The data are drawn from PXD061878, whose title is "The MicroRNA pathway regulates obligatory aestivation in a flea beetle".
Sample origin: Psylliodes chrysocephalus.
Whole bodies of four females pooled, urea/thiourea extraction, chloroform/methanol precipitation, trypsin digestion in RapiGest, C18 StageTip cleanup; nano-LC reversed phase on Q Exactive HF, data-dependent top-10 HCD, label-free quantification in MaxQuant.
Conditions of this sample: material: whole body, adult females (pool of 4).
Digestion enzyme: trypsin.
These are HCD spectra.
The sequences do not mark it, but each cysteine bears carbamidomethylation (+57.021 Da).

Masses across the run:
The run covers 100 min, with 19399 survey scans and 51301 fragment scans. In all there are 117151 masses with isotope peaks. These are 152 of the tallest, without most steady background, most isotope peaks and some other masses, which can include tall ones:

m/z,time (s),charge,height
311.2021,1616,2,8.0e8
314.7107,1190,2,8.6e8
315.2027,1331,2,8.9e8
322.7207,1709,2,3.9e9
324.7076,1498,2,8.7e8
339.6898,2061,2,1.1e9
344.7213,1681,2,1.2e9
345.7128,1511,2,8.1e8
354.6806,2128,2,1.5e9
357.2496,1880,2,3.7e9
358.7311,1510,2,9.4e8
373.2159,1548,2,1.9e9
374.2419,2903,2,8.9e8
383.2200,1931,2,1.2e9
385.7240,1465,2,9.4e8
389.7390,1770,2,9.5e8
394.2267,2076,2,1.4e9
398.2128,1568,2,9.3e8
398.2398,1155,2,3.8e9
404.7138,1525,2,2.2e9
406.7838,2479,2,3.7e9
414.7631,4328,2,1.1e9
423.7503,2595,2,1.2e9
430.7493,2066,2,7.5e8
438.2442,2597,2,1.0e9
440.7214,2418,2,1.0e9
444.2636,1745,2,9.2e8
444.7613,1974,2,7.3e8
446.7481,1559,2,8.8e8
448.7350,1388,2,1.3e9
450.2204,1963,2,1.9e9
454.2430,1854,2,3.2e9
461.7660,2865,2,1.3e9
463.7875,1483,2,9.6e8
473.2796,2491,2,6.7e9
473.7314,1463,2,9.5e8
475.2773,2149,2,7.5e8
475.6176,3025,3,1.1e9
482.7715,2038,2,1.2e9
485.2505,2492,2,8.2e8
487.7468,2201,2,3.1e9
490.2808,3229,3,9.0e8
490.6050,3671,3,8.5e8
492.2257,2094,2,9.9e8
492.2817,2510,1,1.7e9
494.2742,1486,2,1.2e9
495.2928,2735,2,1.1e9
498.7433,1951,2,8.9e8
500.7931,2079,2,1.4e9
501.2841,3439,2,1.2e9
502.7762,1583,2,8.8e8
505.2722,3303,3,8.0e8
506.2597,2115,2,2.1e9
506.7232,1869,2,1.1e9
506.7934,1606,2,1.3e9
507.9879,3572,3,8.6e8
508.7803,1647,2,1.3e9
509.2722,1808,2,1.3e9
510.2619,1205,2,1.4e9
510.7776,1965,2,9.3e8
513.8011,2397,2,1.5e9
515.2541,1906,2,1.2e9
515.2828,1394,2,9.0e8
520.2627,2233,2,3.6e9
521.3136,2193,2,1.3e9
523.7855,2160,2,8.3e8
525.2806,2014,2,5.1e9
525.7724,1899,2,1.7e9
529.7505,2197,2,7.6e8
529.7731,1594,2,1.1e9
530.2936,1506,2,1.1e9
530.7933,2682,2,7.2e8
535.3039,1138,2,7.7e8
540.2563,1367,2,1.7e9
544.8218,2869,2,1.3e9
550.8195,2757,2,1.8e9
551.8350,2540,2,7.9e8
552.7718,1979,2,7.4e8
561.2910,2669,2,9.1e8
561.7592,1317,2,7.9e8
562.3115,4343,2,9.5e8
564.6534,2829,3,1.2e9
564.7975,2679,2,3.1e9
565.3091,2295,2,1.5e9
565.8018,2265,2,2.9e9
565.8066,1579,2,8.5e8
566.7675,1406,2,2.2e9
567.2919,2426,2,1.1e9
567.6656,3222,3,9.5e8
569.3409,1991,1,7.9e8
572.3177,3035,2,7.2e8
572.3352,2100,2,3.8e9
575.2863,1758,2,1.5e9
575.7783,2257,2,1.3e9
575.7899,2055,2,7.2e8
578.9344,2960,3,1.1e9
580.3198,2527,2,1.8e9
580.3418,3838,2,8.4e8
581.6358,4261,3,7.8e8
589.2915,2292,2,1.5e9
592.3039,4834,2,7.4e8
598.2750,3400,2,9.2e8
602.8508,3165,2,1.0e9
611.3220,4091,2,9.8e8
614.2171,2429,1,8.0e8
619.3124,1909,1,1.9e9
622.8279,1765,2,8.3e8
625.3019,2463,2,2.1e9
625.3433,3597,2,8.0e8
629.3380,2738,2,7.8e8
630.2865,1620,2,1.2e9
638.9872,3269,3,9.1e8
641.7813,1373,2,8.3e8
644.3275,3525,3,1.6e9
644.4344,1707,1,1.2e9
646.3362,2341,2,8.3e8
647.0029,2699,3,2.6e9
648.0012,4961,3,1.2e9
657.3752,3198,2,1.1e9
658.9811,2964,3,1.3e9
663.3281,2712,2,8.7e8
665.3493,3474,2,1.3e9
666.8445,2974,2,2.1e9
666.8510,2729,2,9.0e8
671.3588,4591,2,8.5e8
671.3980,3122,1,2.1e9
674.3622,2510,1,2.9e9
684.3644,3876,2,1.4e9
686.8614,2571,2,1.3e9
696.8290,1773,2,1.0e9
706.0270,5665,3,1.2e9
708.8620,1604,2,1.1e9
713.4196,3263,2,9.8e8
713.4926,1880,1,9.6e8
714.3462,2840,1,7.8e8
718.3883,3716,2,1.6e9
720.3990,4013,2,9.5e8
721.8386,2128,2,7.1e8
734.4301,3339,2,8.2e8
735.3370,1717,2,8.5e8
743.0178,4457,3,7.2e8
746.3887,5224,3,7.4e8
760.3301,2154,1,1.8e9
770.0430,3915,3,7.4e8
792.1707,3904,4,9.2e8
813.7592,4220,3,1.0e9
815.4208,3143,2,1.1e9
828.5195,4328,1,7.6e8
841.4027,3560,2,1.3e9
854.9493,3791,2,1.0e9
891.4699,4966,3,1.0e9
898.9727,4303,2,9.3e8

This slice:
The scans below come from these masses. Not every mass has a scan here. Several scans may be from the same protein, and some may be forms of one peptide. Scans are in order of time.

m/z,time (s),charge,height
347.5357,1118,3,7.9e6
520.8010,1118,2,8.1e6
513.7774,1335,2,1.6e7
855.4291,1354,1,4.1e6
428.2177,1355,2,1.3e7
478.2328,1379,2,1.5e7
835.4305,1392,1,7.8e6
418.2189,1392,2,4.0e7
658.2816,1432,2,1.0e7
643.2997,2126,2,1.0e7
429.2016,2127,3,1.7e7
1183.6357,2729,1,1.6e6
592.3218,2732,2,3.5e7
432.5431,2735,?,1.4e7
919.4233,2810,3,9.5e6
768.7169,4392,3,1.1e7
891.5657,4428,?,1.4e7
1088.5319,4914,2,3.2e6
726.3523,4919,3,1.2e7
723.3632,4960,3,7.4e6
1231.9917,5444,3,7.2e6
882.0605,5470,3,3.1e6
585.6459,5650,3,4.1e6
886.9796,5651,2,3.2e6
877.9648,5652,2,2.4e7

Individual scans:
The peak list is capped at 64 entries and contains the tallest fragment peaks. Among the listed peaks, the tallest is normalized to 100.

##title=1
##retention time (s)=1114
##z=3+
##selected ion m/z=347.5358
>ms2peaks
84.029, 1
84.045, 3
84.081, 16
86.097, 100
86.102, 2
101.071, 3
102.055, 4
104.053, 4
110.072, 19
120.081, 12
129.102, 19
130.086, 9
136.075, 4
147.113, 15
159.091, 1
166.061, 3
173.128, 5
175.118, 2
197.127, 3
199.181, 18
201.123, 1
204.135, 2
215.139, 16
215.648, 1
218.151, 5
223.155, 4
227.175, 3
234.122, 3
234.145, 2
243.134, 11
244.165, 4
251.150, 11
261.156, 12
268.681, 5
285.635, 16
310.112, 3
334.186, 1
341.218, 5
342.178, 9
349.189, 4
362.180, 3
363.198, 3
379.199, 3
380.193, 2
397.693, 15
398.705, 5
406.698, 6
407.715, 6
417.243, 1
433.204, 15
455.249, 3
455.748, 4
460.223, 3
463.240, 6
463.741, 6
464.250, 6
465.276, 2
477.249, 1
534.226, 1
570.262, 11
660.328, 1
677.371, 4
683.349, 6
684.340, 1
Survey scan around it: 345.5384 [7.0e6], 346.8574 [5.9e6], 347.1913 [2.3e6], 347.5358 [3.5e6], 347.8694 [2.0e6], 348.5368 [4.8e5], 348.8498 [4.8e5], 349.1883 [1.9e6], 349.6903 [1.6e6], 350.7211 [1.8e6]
Ranking:
  LLHTVQMAK (firm, 99%)
Ion assignments: Imm-Q-NH3 84.045; Imm-K-NH3 84.081; Imm-L/I 86.097; Imm-Q 101.071; Imm-M 104.053; Imm-H 110.072; y1-H2O 129.102; y1-NH3 130.086; y1 147.113; a2 199.181; y2-NH3 201.123; y2 218.151; internal-LH-CO 223.155; b2 227.175; internal-LH 251.150; y3 349.189; y7-H2O(2+) 398.705; y7(2+) 407.715; y8-H2O(2+) 455.249; y8-NH3(2+) 455.748; y4-NH3 460.223; y8(2+) 464.250; b4 465.276; y4 477.249; y6-NH3 660.328; y6 677.371
Apparently also in the isolation window: LLELHGDGGK/3 at m/z 346.86, with y2 204.135; y3 261.156; y5 433.204; y6 570.262; y7 683.349

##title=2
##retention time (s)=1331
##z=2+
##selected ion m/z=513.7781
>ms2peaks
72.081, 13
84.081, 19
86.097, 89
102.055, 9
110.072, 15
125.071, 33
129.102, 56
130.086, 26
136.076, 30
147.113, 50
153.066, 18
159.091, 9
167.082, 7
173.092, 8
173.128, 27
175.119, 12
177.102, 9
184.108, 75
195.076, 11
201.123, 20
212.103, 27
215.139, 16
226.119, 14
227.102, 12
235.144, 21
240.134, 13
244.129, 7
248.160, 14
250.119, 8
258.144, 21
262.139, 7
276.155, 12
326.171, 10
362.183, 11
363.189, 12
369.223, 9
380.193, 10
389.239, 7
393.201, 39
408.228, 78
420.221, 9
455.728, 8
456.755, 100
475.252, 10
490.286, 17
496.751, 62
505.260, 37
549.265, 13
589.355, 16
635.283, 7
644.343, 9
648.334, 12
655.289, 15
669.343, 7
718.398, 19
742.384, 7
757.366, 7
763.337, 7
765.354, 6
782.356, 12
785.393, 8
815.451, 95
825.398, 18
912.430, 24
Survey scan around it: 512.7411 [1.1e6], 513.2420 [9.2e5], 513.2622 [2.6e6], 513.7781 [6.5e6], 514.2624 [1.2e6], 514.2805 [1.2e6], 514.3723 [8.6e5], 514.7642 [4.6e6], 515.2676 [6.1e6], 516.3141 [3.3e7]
Ranking:
  NPPEVTLEK (firm, 99%)
Ion assignments: Imm-V 72.081; Imm-K-NH3 84.081; Imm-L/I 86.097; Imm-E 102.055; y1-H2O 129.102; y1-NH3 130.086; y1 147.113; internal-VT-CO 173.128; a2 184.108; b2-NH3 195.076; internal-VT 201.123; b2 212.103; internal-TL 215.139; internal-PE 227.102; y2-H2O 258.144; y2 276.155; internal-PEV 326.171; y3 389.239; y7(2+) 408.228; y8(2+) 456.755; y4 490.286; precursor-NH3(2+) 505.260; y5 589.355; internal-PEVTLE 669.343; y6 718.398; y7 815.451

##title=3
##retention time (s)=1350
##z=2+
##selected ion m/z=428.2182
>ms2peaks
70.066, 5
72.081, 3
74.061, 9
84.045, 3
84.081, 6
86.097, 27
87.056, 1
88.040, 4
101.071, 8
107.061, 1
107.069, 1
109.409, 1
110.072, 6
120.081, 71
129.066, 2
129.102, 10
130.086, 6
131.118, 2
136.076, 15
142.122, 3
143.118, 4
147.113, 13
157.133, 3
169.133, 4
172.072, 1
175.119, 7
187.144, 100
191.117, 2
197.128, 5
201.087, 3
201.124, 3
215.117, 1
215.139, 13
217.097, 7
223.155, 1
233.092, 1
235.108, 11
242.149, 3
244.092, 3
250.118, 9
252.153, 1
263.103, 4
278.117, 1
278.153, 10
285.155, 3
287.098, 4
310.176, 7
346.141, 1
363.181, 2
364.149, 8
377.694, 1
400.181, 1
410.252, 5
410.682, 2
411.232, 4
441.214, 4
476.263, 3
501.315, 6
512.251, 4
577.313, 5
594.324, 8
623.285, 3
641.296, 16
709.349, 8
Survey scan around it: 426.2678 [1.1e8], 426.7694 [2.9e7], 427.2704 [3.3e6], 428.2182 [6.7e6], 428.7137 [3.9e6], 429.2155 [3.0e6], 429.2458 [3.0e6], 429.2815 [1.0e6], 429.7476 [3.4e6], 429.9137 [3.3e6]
Ranking:
  TIEAYMK (firm, 99%)
Ion assignments: a1 74.061; Imm-E-H2O 84.045; Imm-K-NH3 84.081; Imm-L/I 86.097; y1-H2O 129.102; y1-NH3 130.086; Imm-Y 136.076; y1 147.113; a2 187.144; b2-H2O 197.128; internal-EA 201.087; b2 215.139; internal-AY 235.108; y2 278.153; internal-EAY-H2O 346.141; internal-EAY 364.149; y6(2+) 377.694; y3 441.214; y4 512.251; y5-H2O 623.285; y5 641.296

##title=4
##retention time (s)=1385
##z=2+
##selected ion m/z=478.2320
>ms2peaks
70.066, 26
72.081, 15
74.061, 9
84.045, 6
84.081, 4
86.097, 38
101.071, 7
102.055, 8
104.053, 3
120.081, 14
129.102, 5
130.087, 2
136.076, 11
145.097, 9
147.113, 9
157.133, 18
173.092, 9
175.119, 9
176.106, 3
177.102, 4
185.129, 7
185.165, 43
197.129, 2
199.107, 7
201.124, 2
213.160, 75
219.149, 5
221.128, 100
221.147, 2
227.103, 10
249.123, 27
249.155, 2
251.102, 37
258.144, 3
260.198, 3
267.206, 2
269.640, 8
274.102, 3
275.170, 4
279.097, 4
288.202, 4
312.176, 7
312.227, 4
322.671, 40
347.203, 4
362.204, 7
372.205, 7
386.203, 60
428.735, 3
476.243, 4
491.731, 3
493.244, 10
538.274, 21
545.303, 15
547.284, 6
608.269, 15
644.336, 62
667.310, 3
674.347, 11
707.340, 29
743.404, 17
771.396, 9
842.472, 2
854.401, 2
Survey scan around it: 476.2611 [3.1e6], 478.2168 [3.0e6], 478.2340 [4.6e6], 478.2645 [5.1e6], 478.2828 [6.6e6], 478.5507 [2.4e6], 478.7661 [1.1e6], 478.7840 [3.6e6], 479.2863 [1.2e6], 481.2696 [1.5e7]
Ranking:
  TFVDMSQK (firm, 99%)
Ion assignments: Imm-V 72.081; a1 74.061; Imm-Q-NH3 84.045; Imm-K-NH3 84.081; Imm-Q 101.071; Imm-M 104.053; Imm-F 120.081; y1-H2O 129.102; y1-NH3 130.087; y1 147.113; a2 221.128; b2 249.123; y2-NH3 258.144; y2 275.170; y3 362.204; y4 493.244; y5 608.269; y6 707.340; y7 854.401
Apparently also in the isolation window: IVVPAEATR/2 at m/z 478.28, with y1 175.119; b2 213.160; b3 312.227; y3 347.203; y4 476.243; y5 547.284; y6 644.336; y7 743.404; y8 842.472

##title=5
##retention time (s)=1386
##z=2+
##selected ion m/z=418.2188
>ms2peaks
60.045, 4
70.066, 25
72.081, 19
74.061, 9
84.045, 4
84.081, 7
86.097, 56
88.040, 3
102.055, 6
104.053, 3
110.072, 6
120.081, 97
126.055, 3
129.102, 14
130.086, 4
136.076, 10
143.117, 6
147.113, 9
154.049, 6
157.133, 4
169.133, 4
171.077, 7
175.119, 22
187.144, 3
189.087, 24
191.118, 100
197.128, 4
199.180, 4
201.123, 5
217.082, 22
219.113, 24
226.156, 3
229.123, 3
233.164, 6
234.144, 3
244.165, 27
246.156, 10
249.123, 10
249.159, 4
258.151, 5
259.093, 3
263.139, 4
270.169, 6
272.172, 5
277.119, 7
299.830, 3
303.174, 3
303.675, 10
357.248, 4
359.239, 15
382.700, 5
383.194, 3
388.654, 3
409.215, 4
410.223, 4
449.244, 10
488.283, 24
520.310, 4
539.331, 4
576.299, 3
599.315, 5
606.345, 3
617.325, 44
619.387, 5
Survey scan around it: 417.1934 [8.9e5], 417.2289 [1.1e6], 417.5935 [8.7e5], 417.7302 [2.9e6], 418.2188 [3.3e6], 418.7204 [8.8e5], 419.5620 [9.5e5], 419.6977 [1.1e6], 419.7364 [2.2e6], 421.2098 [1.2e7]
Ranking:
  AFEELAR (firm, 99%)
Ion assignments: Imm-E-H2O 84.045; Imm-L/I 86.097; Imm-E 102.055; Imm-F 120.081; y1 175.119; a2 191.118; b2 219.113; y2 246.156; internal-FE-CO 249.123; internal-EE 259.093; internal-FE 277.119; y3 359.239; y6(2+) 382.700; precursor-H2O(2+) 409.215; y4 488.283; y5-H2O 599.315; y5 617.325

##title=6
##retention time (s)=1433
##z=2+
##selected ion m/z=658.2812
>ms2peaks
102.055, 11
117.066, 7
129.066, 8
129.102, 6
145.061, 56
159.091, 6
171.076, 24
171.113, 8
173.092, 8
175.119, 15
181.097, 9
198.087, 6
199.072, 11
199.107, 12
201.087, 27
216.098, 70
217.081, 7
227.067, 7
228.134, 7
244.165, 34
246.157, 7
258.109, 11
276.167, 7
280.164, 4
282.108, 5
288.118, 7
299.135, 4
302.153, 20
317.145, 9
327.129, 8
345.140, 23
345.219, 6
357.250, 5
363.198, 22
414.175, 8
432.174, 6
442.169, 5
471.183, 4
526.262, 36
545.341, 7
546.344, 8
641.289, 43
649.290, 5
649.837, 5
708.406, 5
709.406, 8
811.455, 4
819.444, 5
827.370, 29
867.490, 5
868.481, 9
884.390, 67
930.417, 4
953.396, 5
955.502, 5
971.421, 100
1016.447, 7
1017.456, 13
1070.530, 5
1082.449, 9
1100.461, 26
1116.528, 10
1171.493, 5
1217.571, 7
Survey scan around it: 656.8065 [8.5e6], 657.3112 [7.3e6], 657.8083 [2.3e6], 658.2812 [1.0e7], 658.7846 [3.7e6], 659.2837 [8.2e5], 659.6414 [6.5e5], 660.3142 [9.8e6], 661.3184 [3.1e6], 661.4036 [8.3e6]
Ranking:
  SGAESGWDYSTR (firm, 99%)
Ion assignments: Imm-E 102.055; a2 117.066; internal-GA 129.066; b2 145.061; Imm-W 159.091; internal-AE-CO 173.092; y1 175.119; b3-H2O 198.087; internal-ES-H2O 199.072; internal-AE 201.087; b3 216.098; internal-ES 217.081; internal-GAE 258.109; y2 276.167; internal-AES 288.118; a4 317.145; b4-H2O 327.129; b4 345.140; y3 363.198; b5 432.174; b6-H2O 471.183; y4 526.262; y5 641.289; y6 827.370; y7 884.390; y8 971.421; y9-H2O 1082.449; y9 1100.461; y10 1171.493

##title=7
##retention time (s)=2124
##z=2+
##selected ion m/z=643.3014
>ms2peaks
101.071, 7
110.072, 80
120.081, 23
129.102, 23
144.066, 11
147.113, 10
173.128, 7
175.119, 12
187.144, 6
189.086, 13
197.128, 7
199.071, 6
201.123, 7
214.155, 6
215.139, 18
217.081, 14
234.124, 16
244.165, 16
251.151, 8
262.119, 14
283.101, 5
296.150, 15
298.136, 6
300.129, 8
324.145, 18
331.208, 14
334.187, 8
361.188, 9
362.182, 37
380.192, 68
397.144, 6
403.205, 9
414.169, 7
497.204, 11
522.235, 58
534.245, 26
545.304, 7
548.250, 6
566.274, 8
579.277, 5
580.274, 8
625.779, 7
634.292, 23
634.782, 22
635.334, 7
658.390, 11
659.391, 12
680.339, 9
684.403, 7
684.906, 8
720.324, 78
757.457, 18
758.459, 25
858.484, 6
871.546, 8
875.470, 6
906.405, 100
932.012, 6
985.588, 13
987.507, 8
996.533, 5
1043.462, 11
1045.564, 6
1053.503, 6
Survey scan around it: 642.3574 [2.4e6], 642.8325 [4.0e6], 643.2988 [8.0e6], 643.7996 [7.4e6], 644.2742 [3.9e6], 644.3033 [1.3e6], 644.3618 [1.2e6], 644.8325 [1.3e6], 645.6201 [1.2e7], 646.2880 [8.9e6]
Ranking:
  ELHWWMNNR (firm, 99%)
Ion assignments: Imm-H 110.072; y1 175.119; a2 215.139; internal-LH 251.151; internal-HW-CO 296.150; internal-HW 324.145; b3-H2O 362.182; b3 380.192; y3 403.205; y7(2+) 522.235; y4 534.245; b4 566.274; precursor-H2O(2+) 634.292; precursor-NH3(2+) 634.782; y5 720.324; y6 906.405; y7 1043.462

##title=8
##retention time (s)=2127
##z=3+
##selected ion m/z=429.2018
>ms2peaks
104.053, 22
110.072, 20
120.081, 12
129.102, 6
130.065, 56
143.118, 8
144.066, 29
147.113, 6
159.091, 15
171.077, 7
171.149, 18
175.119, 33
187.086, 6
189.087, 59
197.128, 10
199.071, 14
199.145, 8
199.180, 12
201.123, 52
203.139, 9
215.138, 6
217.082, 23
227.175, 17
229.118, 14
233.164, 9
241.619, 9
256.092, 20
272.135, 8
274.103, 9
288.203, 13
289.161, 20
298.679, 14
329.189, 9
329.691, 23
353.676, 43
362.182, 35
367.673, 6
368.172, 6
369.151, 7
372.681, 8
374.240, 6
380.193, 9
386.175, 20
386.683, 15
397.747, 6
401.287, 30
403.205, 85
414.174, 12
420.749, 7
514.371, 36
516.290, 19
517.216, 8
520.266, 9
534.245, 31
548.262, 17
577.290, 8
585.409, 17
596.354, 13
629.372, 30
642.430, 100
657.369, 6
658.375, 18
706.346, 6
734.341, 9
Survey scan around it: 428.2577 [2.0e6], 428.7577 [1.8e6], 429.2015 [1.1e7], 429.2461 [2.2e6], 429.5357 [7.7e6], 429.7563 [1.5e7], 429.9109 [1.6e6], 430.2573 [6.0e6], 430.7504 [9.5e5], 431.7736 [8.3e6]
Same neutral mass as scan 7, at another charge and at about the same time. Recurring here: scan 7's b3, y1, y3 and y4.
Ranking:
  ELHWWMNNR (firm, 99%)
Ion assignments: Imm-M 104.053; Imm-H 110.072; Imm-W 159.091; y1 175.119; a2 215.138; y2-NH3 272.135; y2 289.161; b3-H2O 362.182; b5-H2O(2+) 367.673; b3 380.193; y3-NH3 386.175; y3 403.205; y4-NH3 517.216; y4 534.245; b4-H2O 548.262; b5-H2O 734.341

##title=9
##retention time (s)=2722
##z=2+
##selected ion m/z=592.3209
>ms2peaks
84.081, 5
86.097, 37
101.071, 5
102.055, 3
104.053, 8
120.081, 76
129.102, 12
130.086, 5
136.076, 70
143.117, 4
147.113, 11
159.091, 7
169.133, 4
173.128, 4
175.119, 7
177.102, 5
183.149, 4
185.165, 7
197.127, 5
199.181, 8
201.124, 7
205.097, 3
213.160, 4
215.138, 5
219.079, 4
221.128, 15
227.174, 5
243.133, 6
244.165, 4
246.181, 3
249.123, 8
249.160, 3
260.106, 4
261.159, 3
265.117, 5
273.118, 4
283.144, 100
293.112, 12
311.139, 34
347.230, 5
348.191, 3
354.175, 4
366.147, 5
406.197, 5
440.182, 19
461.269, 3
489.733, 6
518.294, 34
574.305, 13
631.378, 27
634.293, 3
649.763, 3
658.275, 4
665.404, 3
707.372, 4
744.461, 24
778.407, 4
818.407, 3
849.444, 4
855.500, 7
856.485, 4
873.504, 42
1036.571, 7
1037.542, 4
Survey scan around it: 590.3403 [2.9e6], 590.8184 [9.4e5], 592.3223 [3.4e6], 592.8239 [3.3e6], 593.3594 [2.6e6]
Ranking:
  FYELLGNTVK (firm, 99%)
Ion assignments: Imm-K-NH3 84.081; Imm-L/I 86.097; Imm-E 102.055; Imm-F 120.081; y1-H2O 129.102; y1-NH3 130.086; Imm-Y 136.076; y1 147.113; internal-TV-CO 173.128; internal-LL-CO 199.181; internal-TV 201.124; internal-EL-CO 215.138; internal-LL 227.174; internal-EL 243.133; y2 246.181; internal-YE-CO 265.117; internal-GNT 273.118; a2 283.144; internal-YE 293.112; b2 311.139; y3 347.230; internal-YEL 406.197; b3 440.182; y4 461.269; y5 518.294; y6 631.378; y7 744.461; y8-H2O 855.500; y8-NH3 856.485; y8 873.504; y9 1036.571

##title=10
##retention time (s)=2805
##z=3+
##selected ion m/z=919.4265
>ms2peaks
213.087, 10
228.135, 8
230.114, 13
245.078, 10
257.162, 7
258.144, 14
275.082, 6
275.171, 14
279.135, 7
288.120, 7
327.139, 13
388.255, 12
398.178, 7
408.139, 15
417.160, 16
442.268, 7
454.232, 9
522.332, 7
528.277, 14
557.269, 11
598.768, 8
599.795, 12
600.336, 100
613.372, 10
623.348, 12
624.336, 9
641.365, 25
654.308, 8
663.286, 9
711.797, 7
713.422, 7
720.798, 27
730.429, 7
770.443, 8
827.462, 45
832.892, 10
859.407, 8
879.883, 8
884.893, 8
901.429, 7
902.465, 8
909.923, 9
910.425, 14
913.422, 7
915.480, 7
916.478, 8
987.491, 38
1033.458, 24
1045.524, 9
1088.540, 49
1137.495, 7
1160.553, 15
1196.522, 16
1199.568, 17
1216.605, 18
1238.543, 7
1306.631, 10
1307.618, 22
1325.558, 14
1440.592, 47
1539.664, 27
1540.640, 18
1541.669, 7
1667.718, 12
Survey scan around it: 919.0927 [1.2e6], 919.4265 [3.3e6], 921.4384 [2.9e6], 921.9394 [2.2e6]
Ranking:
  SN[Deamidated]TPRPESYYEDVQTCGGLPDIQK as its M+1 isotope (good, 90%)
Ion assignments: internal-PD 213.087; internal-VQ 228.135; internal-QT 230.114; internal-ED 245.078; y2-H2O 257.162; y2-NH3 258.144; internal-CGG 275.082; y2 275.171; b5(2+) 279.135; y3 388.255; internal-YED 408.139; internal-PDIQ 454.232; b5 557.269; b10(2+) 598.768; y11-H2O(2+) 599.795; y5 600.336; b11(2+) 663.286; b12-H2O(2+) 711.797; y6 713.422; b12(2+) 720.798; y7 770.443; y8 827.462; b15(2+) 884.893; precursor-NH3(3+) 913.422; y9 987.491; b9 1033.458; y10 1088.540; b10 1196.522; y11-NH3 1199.568; y11 1216.605; b11 1325.558; b12 1440.592; b13 1539.664; b14 1667.718

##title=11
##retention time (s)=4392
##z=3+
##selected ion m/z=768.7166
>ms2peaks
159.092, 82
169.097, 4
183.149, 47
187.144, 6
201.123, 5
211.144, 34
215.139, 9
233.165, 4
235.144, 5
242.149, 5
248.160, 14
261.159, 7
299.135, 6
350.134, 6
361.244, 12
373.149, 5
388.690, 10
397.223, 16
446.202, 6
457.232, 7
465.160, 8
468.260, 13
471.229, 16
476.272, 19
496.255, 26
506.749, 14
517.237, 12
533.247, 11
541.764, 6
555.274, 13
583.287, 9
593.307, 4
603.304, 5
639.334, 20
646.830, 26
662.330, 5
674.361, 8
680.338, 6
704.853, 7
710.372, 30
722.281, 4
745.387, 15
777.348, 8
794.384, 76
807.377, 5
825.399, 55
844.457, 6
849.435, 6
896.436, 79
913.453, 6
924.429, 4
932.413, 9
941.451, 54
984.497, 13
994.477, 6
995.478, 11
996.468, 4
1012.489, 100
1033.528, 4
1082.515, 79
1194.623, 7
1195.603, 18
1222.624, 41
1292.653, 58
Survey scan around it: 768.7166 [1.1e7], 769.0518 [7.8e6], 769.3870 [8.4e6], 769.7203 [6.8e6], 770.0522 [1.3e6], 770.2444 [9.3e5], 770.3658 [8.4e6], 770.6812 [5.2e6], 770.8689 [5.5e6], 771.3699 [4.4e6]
Ranking:
  KGFYPSNFAPLWADAYDLTK (firm, 99%)
Ion assignments: Imm-W 159.092; b2-NH3 169.097; internal-PL-CO 183.149; internal-LT-CO 187.144; internal-PL 211.144; internal-LT 215.139; y2 248.160; internal-PSN 299.135; internal-DAY 350.134; y3 361.244; internal-WAD 373.149; b7-H2O(2+) 388.690; internal-PLW 397.223; internal-PSNF 446.202; internal-DAYD 465.160; a4 468.260; b8(2+) 471.229; y4 476.272; b4 496.255; b9(2+) 506.749; internal-PSNFA 517.237; y9-NH3(2+) 533.247; y9(2+) 541.764; b10(2+) 555.274; internal-PLWAD 583.287; b5 593.307; b11-NH3(2+) 603.304; y5 639.334; y11(2+) 646.830; b6-H2O 662.330; b6 680.338; b12(2+) 704.853; y6 710.372; b7 794.384; y7 825.399; y8 896.436; a8 913.453; b8-NH3 924.429; b8 941.451; a9 984.497; b9-H2O 994.477; b9 1012.489; y9 1082.515; a11 1194.623; y10 1195.603; b11 1222.624; y11 1292.653

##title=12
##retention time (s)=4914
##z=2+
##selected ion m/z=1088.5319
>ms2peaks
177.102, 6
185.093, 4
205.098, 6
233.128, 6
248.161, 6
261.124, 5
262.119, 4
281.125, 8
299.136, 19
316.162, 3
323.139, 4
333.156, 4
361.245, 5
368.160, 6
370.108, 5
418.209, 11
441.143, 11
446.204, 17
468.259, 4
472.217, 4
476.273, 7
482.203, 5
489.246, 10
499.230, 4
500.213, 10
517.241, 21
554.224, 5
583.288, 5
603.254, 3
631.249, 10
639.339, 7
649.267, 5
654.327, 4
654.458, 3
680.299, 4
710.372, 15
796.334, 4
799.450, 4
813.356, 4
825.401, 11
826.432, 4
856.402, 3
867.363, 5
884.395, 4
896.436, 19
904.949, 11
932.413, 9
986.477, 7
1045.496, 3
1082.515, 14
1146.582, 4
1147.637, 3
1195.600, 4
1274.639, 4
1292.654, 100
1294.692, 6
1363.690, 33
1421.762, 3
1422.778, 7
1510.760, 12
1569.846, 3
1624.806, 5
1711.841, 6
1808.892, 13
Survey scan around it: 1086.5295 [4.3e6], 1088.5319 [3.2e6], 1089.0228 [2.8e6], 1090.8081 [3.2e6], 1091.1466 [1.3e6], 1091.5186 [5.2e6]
Compared with scan 11, this peptide measures about 128.08 Da lighter. Shared peaks include scan 11's y4, y5, y6, y7, y8, y9, y10 and y11. Moved by the same mass: scan 11's b8 to 813.356 (b7 here), b9 to 884.395 (b8 here).
Ranking:
  GFYPSNFAPLWADAYDLTK (good, 90%)
Ion assignments: a2 177.102; internal-PS 185.093; b2 205.098; internal-YP-CO 233.128; y2 248.161; internal-YP 261.124; internal-NF 262.119; internal-PSN-H2O 281.125; internal-PSN 299.136; internal-NFA 333.156; y3 361.245; b3 368.160; internal-PSNF 446.204; internal-APLW 468.259; y4 476.273; internal-PSNFA 517.241; internal-PLWAD 583.288; y5 639.339; b6-NH3 649.267; internal-PLWADA 654.327; y6 710.372; b7-NH3 796.334; b7 813.356; y7 825.401; a8 856.402; b8-NH3 867.363; b8 884.395; y8 896.436; y16(2+) 904.949; y17(2+) 986.477; y9 1082.515; y10 1195.600; y11-H2O 1274.639; y11 1292.654; y12 1363.690; y13 1510.760; y14 1624.806; y15 1711.841; y16 1808.892

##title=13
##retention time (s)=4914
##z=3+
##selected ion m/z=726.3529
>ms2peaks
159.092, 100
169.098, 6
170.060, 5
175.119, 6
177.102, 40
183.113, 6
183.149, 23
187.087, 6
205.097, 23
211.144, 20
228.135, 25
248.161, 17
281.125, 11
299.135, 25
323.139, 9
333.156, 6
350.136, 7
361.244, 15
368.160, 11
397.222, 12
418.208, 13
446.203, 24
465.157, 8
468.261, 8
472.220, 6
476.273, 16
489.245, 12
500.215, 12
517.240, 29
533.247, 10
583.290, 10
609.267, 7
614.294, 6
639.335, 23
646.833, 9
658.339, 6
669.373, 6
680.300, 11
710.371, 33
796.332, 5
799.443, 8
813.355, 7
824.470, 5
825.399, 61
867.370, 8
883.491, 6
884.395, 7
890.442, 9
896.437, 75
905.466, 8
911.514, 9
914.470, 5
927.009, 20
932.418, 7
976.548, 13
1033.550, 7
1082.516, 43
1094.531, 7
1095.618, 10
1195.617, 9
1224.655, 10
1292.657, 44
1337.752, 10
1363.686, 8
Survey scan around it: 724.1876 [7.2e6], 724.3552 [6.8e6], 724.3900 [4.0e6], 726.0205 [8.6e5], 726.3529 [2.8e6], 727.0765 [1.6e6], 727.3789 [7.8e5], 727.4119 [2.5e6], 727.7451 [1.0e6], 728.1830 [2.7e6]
Ranking:
  GFYPSNFAPLWADAYDLTK as its M+1 isotope (firm, 99%)
Ion assignments: Imm-W 159.092; internal-AP 169.098; a2 177.102; internal-PL-CO 183.149; b2-H2O 187.087; b2 205.097; internal-PL 211.144; y2 248.161; internal-PSN-H2O 281.125; internal-PSN 299.135; internal-NFA 333.156; internal-DAY 350.136; y3 361.244; b3 368.160; internal-PLW 397.222; internal-PSNF 446.203; internal-APLW 468.261; y4 476.273; internal-PSNFA 517.240; y9-NH3(2+) 533.247; internal-PLWAD 583.290; internal-PSNFAP 614.294; y5 639.335; y11(2+) 646.833; y6 710.371; b7-NH3 796.332; b7 813.355; y7 825.399; b8-NH3 867.370; b8 884.395; y8 896.437; y9 1082.516; b10 1094.531; y11 1292.657; y12 1363.686

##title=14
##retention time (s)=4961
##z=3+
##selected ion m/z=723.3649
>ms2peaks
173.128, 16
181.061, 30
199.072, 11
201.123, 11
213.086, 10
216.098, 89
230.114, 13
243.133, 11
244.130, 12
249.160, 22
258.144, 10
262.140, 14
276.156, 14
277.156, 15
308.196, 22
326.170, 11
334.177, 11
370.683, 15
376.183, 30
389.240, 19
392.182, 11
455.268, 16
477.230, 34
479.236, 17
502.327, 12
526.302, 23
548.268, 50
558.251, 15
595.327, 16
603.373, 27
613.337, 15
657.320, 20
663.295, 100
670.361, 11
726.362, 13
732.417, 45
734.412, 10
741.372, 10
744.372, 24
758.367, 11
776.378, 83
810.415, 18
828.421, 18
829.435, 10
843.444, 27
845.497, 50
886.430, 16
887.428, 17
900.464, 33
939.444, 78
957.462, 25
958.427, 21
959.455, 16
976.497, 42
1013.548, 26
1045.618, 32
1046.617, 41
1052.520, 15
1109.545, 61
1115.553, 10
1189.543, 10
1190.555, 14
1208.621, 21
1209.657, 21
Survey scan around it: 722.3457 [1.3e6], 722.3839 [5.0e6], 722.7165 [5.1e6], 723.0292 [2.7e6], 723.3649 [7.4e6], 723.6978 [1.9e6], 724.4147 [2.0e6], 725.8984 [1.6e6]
Ranking:
  SQPPLFASMVGLYIDATNDK as its M+1 isotope (firm, 99%)
Ion assignments: b2-NH3 199.072; b2 216.098; y4-H2O(2+) 230.114; y2-H2O 244.130; internal-LY-CO 249.160; y2 262.140; internal-LY 277.156; internal-PPL 308.196; internal-GLY 334.177; y3 376.183; internal-YID 392.182; internal-PPLF 455.268; y4 477.230; internal-PPLFA 526.302; y5 548.268; internal-PPLFAS 613.337; y6 663.295; b6 670.361; y7-H2O 758.367; y7 776.378; b8-H2O 810.415; b8 828.421; y8 939.444; b9 959.455; y18(2+) 976.497; y9 1052.520; y10 1109.545; b11 1115.553; y11 1208.621

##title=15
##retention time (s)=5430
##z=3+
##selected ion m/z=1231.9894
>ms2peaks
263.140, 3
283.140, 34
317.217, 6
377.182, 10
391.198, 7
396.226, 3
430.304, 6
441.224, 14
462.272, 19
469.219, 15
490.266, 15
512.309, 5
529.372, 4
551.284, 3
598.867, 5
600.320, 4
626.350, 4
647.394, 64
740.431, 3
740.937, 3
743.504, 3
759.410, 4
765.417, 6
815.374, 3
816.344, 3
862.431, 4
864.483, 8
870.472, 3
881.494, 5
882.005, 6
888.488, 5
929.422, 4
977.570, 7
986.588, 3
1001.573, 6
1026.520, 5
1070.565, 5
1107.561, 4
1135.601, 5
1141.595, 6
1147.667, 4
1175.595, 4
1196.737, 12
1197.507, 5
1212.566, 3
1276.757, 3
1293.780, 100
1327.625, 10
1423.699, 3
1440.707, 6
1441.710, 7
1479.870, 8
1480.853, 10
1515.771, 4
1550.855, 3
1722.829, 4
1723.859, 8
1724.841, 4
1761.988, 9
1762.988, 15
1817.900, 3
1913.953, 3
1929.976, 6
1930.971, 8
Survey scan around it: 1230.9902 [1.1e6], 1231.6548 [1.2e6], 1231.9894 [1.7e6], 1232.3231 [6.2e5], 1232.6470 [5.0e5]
Ranking:
  YVGGIPTSLINSGQQWDLPNAWPPLQDTIVLGLK as its M+3 isotope (tentative, 50%)
  YVGGIPTSLINSGQQWDLPN[Deamidated]AWPPLQDTIVLGLK as its M+2 isotope (speculative, 25%)
  YVGGIPTSLIN[Deamidated]SGQQWDLPNAWPPLQDTIVLGLK as its M+2 isotope (speculative, 5%)
  something else (speculative, 20%)
Ion assignments (first sequence): b2 263.140; internal-PNA 283.140; y3 317.217; b4 377.182; internal-LPNA 396.226; y4 430.304; a5 462.272; internal-PNAW 469.219; b5 490.266; internal-PTSLI 512.309; y5 529.372; internal-PPLQD 551.284; y11(2+) 598.867; internal-PTSLIN 626.350; y12(2+) 647.394; y13(2+) 740.431; y13(2+) iso1 740.937; y7 743.504; b9-H2O 870.472; y16(2+) 881.494; b9 888.488; y9 986.588; b10 1001.573; y11 1196.737; y12-NH3 1276.757; y12 1293.780; y13 1479.870; b15 1515.771; y16 1761.988; y16 iso1 1762.988; b18 1929.976; b18 iso1 1930.971

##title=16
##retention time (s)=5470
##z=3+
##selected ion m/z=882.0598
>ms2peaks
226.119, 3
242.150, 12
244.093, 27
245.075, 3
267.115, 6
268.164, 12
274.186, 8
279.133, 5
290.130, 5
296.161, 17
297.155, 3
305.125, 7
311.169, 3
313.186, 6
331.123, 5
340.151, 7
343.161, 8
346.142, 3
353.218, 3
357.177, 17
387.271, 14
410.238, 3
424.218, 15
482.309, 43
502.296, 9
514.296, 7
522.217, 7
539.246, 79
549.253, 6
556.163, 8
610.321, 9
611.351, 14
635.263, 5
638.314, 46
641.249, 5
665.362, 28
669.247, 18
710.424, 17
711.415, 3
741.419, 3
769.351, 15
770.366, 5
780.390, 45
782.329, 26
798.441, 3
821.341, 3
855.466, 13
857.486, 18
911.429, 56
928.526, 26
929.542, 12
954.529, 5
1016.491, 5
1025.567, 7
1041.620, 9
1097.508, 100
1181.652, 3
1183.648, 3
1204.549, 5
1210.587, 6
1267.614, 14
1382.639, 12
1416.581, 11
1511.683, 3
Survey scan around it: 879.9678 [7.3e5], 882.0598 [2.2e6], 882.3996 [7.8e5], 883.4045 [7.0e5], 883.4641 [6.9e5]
Ranking:
  [Gln->pyro-Glu]-QAIQDVMYSNEDGIWMDYDLVR (firm, 99%)
Ion assignments: internal-IQ 242.150; internal-QD 244.093; internal-ED 245.075; a3 268.164; y2 274.186; b3-NH3 279.133; b3 296.161; internal-AIQ 313.186; internal-SNE 331.123; internal-QDV 343.161; internal-DVM 346.142; internal-IQD 357.177; y3 387.271; b4 424.218; y4 502.296; b5-NH3 522.217; b5 539.246; y8(2+) 549.253; a6 610.321; b6 638.314; y5 665.362; b7 769.351; y6 780.390; y7 911.429; y8 1097.508; y9 1210.587; y10 1267.614; y11 1382.639; b13-H2O 1416.581; y12 1511.683

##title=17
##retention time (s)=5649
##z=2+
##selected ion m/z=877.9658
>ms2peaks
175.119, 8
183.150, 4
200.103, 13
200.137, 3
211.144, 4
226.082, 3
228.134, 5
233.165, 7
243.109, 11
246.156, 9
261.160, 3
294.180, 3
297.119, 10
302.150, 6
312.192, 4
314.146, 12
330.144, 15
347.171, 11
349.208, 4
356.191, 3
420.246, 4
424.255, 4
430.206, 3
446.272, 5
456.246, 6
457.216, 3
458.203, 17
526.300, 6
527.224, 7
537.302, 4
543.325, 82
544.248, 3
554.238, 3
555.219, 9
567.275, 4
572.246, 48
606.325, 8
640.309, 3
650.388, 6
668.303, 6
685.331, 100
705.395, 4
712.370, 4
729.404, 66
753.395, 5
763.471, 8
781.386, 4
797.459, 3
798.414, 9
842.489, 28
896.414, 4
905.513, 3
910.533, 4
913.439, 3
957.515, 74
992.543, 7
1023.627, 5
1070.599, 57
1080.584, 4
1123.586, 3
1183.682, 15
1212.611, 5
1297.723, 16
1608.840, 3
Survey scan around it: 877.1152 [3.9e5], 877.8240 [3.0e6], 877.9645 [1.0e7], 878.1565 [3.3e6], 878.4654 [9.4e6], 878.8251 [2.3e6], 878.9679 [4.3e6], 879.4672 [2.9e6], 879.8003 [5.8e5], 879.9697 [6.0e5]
Ranking:
  [Gln->pyro-Glu]-QFAQNLIDIWPSLAR (firm, 99%)
Ion assignments: y1 175.119; internal-AQ 200.103; internal-NL-CO 200.137; internal-NL 228.134; internal-QN 243.109; y2 246.156; a3 302.150; internal-AQN 314.146; b3 330.144; internal-FAQ 347.171; internal-QNL 356.191; a4 430.206; y4 446.272; internal-NLID 456.246; b4 458.203; y5-NH3 526.300; y5 543.325; a5 544.248; b5-H2O 554.238; b5-NH3 555.219; b5 572.246; b6-NH3 668.303; b6 685.331; y6 729.404; b7-NH3 781.386; b7 798.414; y7 842.489; b8-NH3 896.414; b8 913.439; y8 957.515; y9 1070.599; y10 1183.682; b10 1212.611; y11 1297.723

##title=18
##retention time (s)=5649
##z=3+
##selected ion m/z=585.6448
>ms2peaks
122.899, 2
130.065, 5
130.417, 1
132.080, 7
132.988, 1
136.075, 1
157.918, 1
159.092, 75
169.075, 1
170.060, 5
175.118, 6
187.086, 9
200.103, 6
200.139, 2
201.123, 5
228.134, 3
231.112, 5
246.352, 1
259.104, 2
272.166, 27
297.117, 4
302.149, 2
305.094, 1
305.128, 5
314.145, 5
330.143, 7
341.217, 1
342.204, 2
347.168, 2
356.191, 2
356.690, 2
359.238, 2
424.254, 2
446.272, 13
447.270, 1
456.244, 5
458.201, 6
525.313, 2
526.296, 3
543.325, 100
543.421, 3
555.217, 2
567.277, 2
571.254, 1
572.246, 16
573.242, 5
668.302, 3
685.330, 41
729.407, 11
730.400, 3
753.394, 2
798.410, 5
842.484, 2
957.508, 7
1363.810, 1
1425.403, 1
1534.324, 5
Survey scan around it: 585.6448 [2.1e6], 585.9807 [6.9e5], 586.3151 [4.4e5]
Same neutral mass as scan 17, in a different charge state and at about the same time. Recurring here: scan 17's b6, b7, y1, y4, y5, y6, y7 and y8.
Ranking:
  [Gln->pyro-Glu]-QFAQNLIDIWPSLAR (firm, 99%)
Ion assignments: Imm-W 159.092; y1 175.118; internal-AQ 200.103; internal-NL-CO 200.139; internal-SL 201.123; internal-NL 228.134; a2 231.112; b2 259.104; y5(2+) 272.166; a3 302.149; internal-AQN 314.145; b3 330.143; internal-NLI 341.217; internal-LID 342.204; internal-FAQ 347.168; internal-QNL 356.191; y6-NH3(2+) 356.690; y3 359.238; y4 446.272; internal-NLID 456.244; b4 458.201; y5-H2O 525.313; y5-NH3 526.296; y5 543.325; b5-NH3 555.217; b5 572.246; b6-NH3 668.302; b6 685.330; y6 729.407; b7 798.410; y7 842.484; y8 957.508

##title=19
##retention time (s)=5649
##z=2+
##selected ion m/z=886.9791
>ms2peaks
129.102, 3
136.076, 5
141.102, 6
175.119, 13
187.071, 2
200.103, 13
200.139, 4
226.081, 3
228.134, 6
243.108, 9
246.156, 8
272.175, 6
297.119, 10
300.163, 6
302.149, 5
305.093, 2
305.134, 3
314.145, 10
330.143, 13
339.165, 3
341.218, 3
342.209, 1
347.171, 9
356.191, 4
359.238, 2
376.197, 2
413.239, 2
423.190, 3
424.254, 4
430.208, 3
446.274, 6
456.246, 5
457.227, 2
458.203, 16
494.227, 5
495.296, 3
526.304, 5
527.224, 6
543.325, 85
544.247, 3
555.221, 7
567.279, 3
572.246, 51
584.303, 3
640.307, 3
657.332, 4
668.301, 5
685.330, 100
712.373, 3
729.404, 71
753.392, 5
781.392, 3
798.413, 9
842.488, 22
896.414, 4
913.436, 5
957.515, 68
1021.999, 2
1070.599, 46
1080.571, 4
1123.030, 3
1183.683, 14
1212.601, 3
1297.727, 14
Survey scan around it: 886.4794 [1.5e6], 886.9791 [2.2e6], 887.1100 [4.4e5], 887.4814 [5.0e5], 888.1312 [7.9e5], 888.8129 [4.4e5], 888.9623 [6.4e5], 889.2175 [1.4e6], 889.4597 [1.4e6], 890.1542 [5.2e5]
Ranking:
  QFAQNLIDIWPSLAR as its M+1 isotope (firm, 98%)
Ion assignments: y1 175.119; internal-AQ 200.103; internal-NL-CO 200.139; internal-NL 228.134; internal-QN 243.108; y2 246.156; internal-AQN 314.145; b3-NH3 330.143; internal-NLI 341.218; b3 347.171; internal-QNL 356.191; y3 359.238; y4 446.274; internal-NLID 456.246; b4-NH3 458.203; y5-NH3 526.304; y5 543.325; b5-NH3 572.246; b6-NH3 685.330; y6-NH3 712.373; y6 729.404; b7-NH3 798.413; y7 842.488; b8-NH3 913.436; y8 957.515; y9 1070.599; y10 1183.683; b10-NH3 1212.601; y11 1297.727

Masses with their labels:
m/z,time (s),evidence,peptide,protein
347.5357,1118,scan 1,LLHTVQMAK,Trehalase (A0A9P0D8G7)
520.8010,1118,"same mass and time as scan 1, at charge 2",LLHTVQMAK,Trehalase (A0A9P0D8G7)
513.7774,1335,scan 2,NPPEVTLEK,Trehalase (A0A9P0D8G7)
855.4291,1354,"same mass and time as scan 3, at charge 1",TIEAYMK,Trehalase (A0A9P0D8G7)
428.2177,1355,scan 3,TIEAYMK,Trehalase (A0A9P0D8G7)
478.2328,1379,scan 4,TFVDMSQK,Trehalase (A0A9P0D8G7)
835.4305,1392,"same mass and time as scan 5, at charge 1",AFEELAR,Trehalase (A0A9P0D8G7)
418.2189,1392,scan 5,AFEELAR,Trehalase (A0A9P0D8G7)
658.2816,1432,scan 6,SGAESGWDYSTR,Trehalase (A0A9P0D8G7)
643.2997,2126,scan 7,ELHWWMNNR,Trehalase (A0A9P0D8G7)
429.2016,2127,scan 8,ELHWWMNNR,Trehalase (A0A9P0D8G7)
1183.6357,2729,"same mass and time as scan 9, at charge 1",FYELLGNTVK,Trehalase (A0A9P0D8G7)
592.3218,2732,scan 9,FYELLGNTVK,Trehalase (A0A9P0D8G7)
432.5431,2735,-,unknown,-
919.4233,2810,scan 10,SN[Deamidated]TPRPESYYEDVQTCGGLPDIQK as its M+1 isotope,Trehalase (A0A9P0D8G7)
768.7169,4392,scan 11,KGFYPSNFAPLWADAYDLTK,Trehalase (A0A9P0D8G7)
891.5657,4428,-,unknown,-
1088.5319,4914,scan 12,GFYPSNFAPLWADAYDLTK,Trehalase (A0A9P0D8G7)
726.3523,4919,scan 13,GFYPSNFAPLWADAYDLTK as its M+1 isotope,Trehalase (A0A9P0D8G7)
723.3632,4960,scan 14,SQPPLFASMVGLYIDATNDK as its M+1 isotope,Trehalase (A0A9P0D8G7)
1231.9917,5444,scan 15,YVGGIPTSLINSGQQWDLPNAWPPLQDTIVLGLK as its M+3 isotope (uncertain),Trehalase (A0A9P0D8G7)
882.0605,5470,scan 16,[Gln->pyro-Glu]-QAIQDVMYSNEDGIWMDYDLVR,Trehalase (A0A9P0D8G7)
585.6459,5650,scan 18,[Gln->pyro-Glu]-QFAQNLIDIWPSLAR,Trehalase (A0A9P0D8G7)
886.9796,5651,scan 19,QFAQNLIDIWPSLAR as its M+1 isotope,Trehalase (A0A9P0D8G7)
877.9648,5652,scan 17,[Gln->pyro-Glu]-QFAQNLIDIWPSLAR,Trehalase (A0A9P0D8G7)

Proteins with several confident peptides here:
- Scans 1, 2, 3, 4, 5, 6, 7, 8, 9, 10, 11, 12, 13, 14, 15, 16, 17, 18 and 19: 15 peptides of Trehalase (PSYICH_LOCUS11942, A0A9P0D8G7). These scans cover residues 36-44, 51-67, 123-137, 219-238, 251-259, 279-302, 311-322, 355-371, 384-405, 410-429, 449-482 and 500-506 of its 575 residues.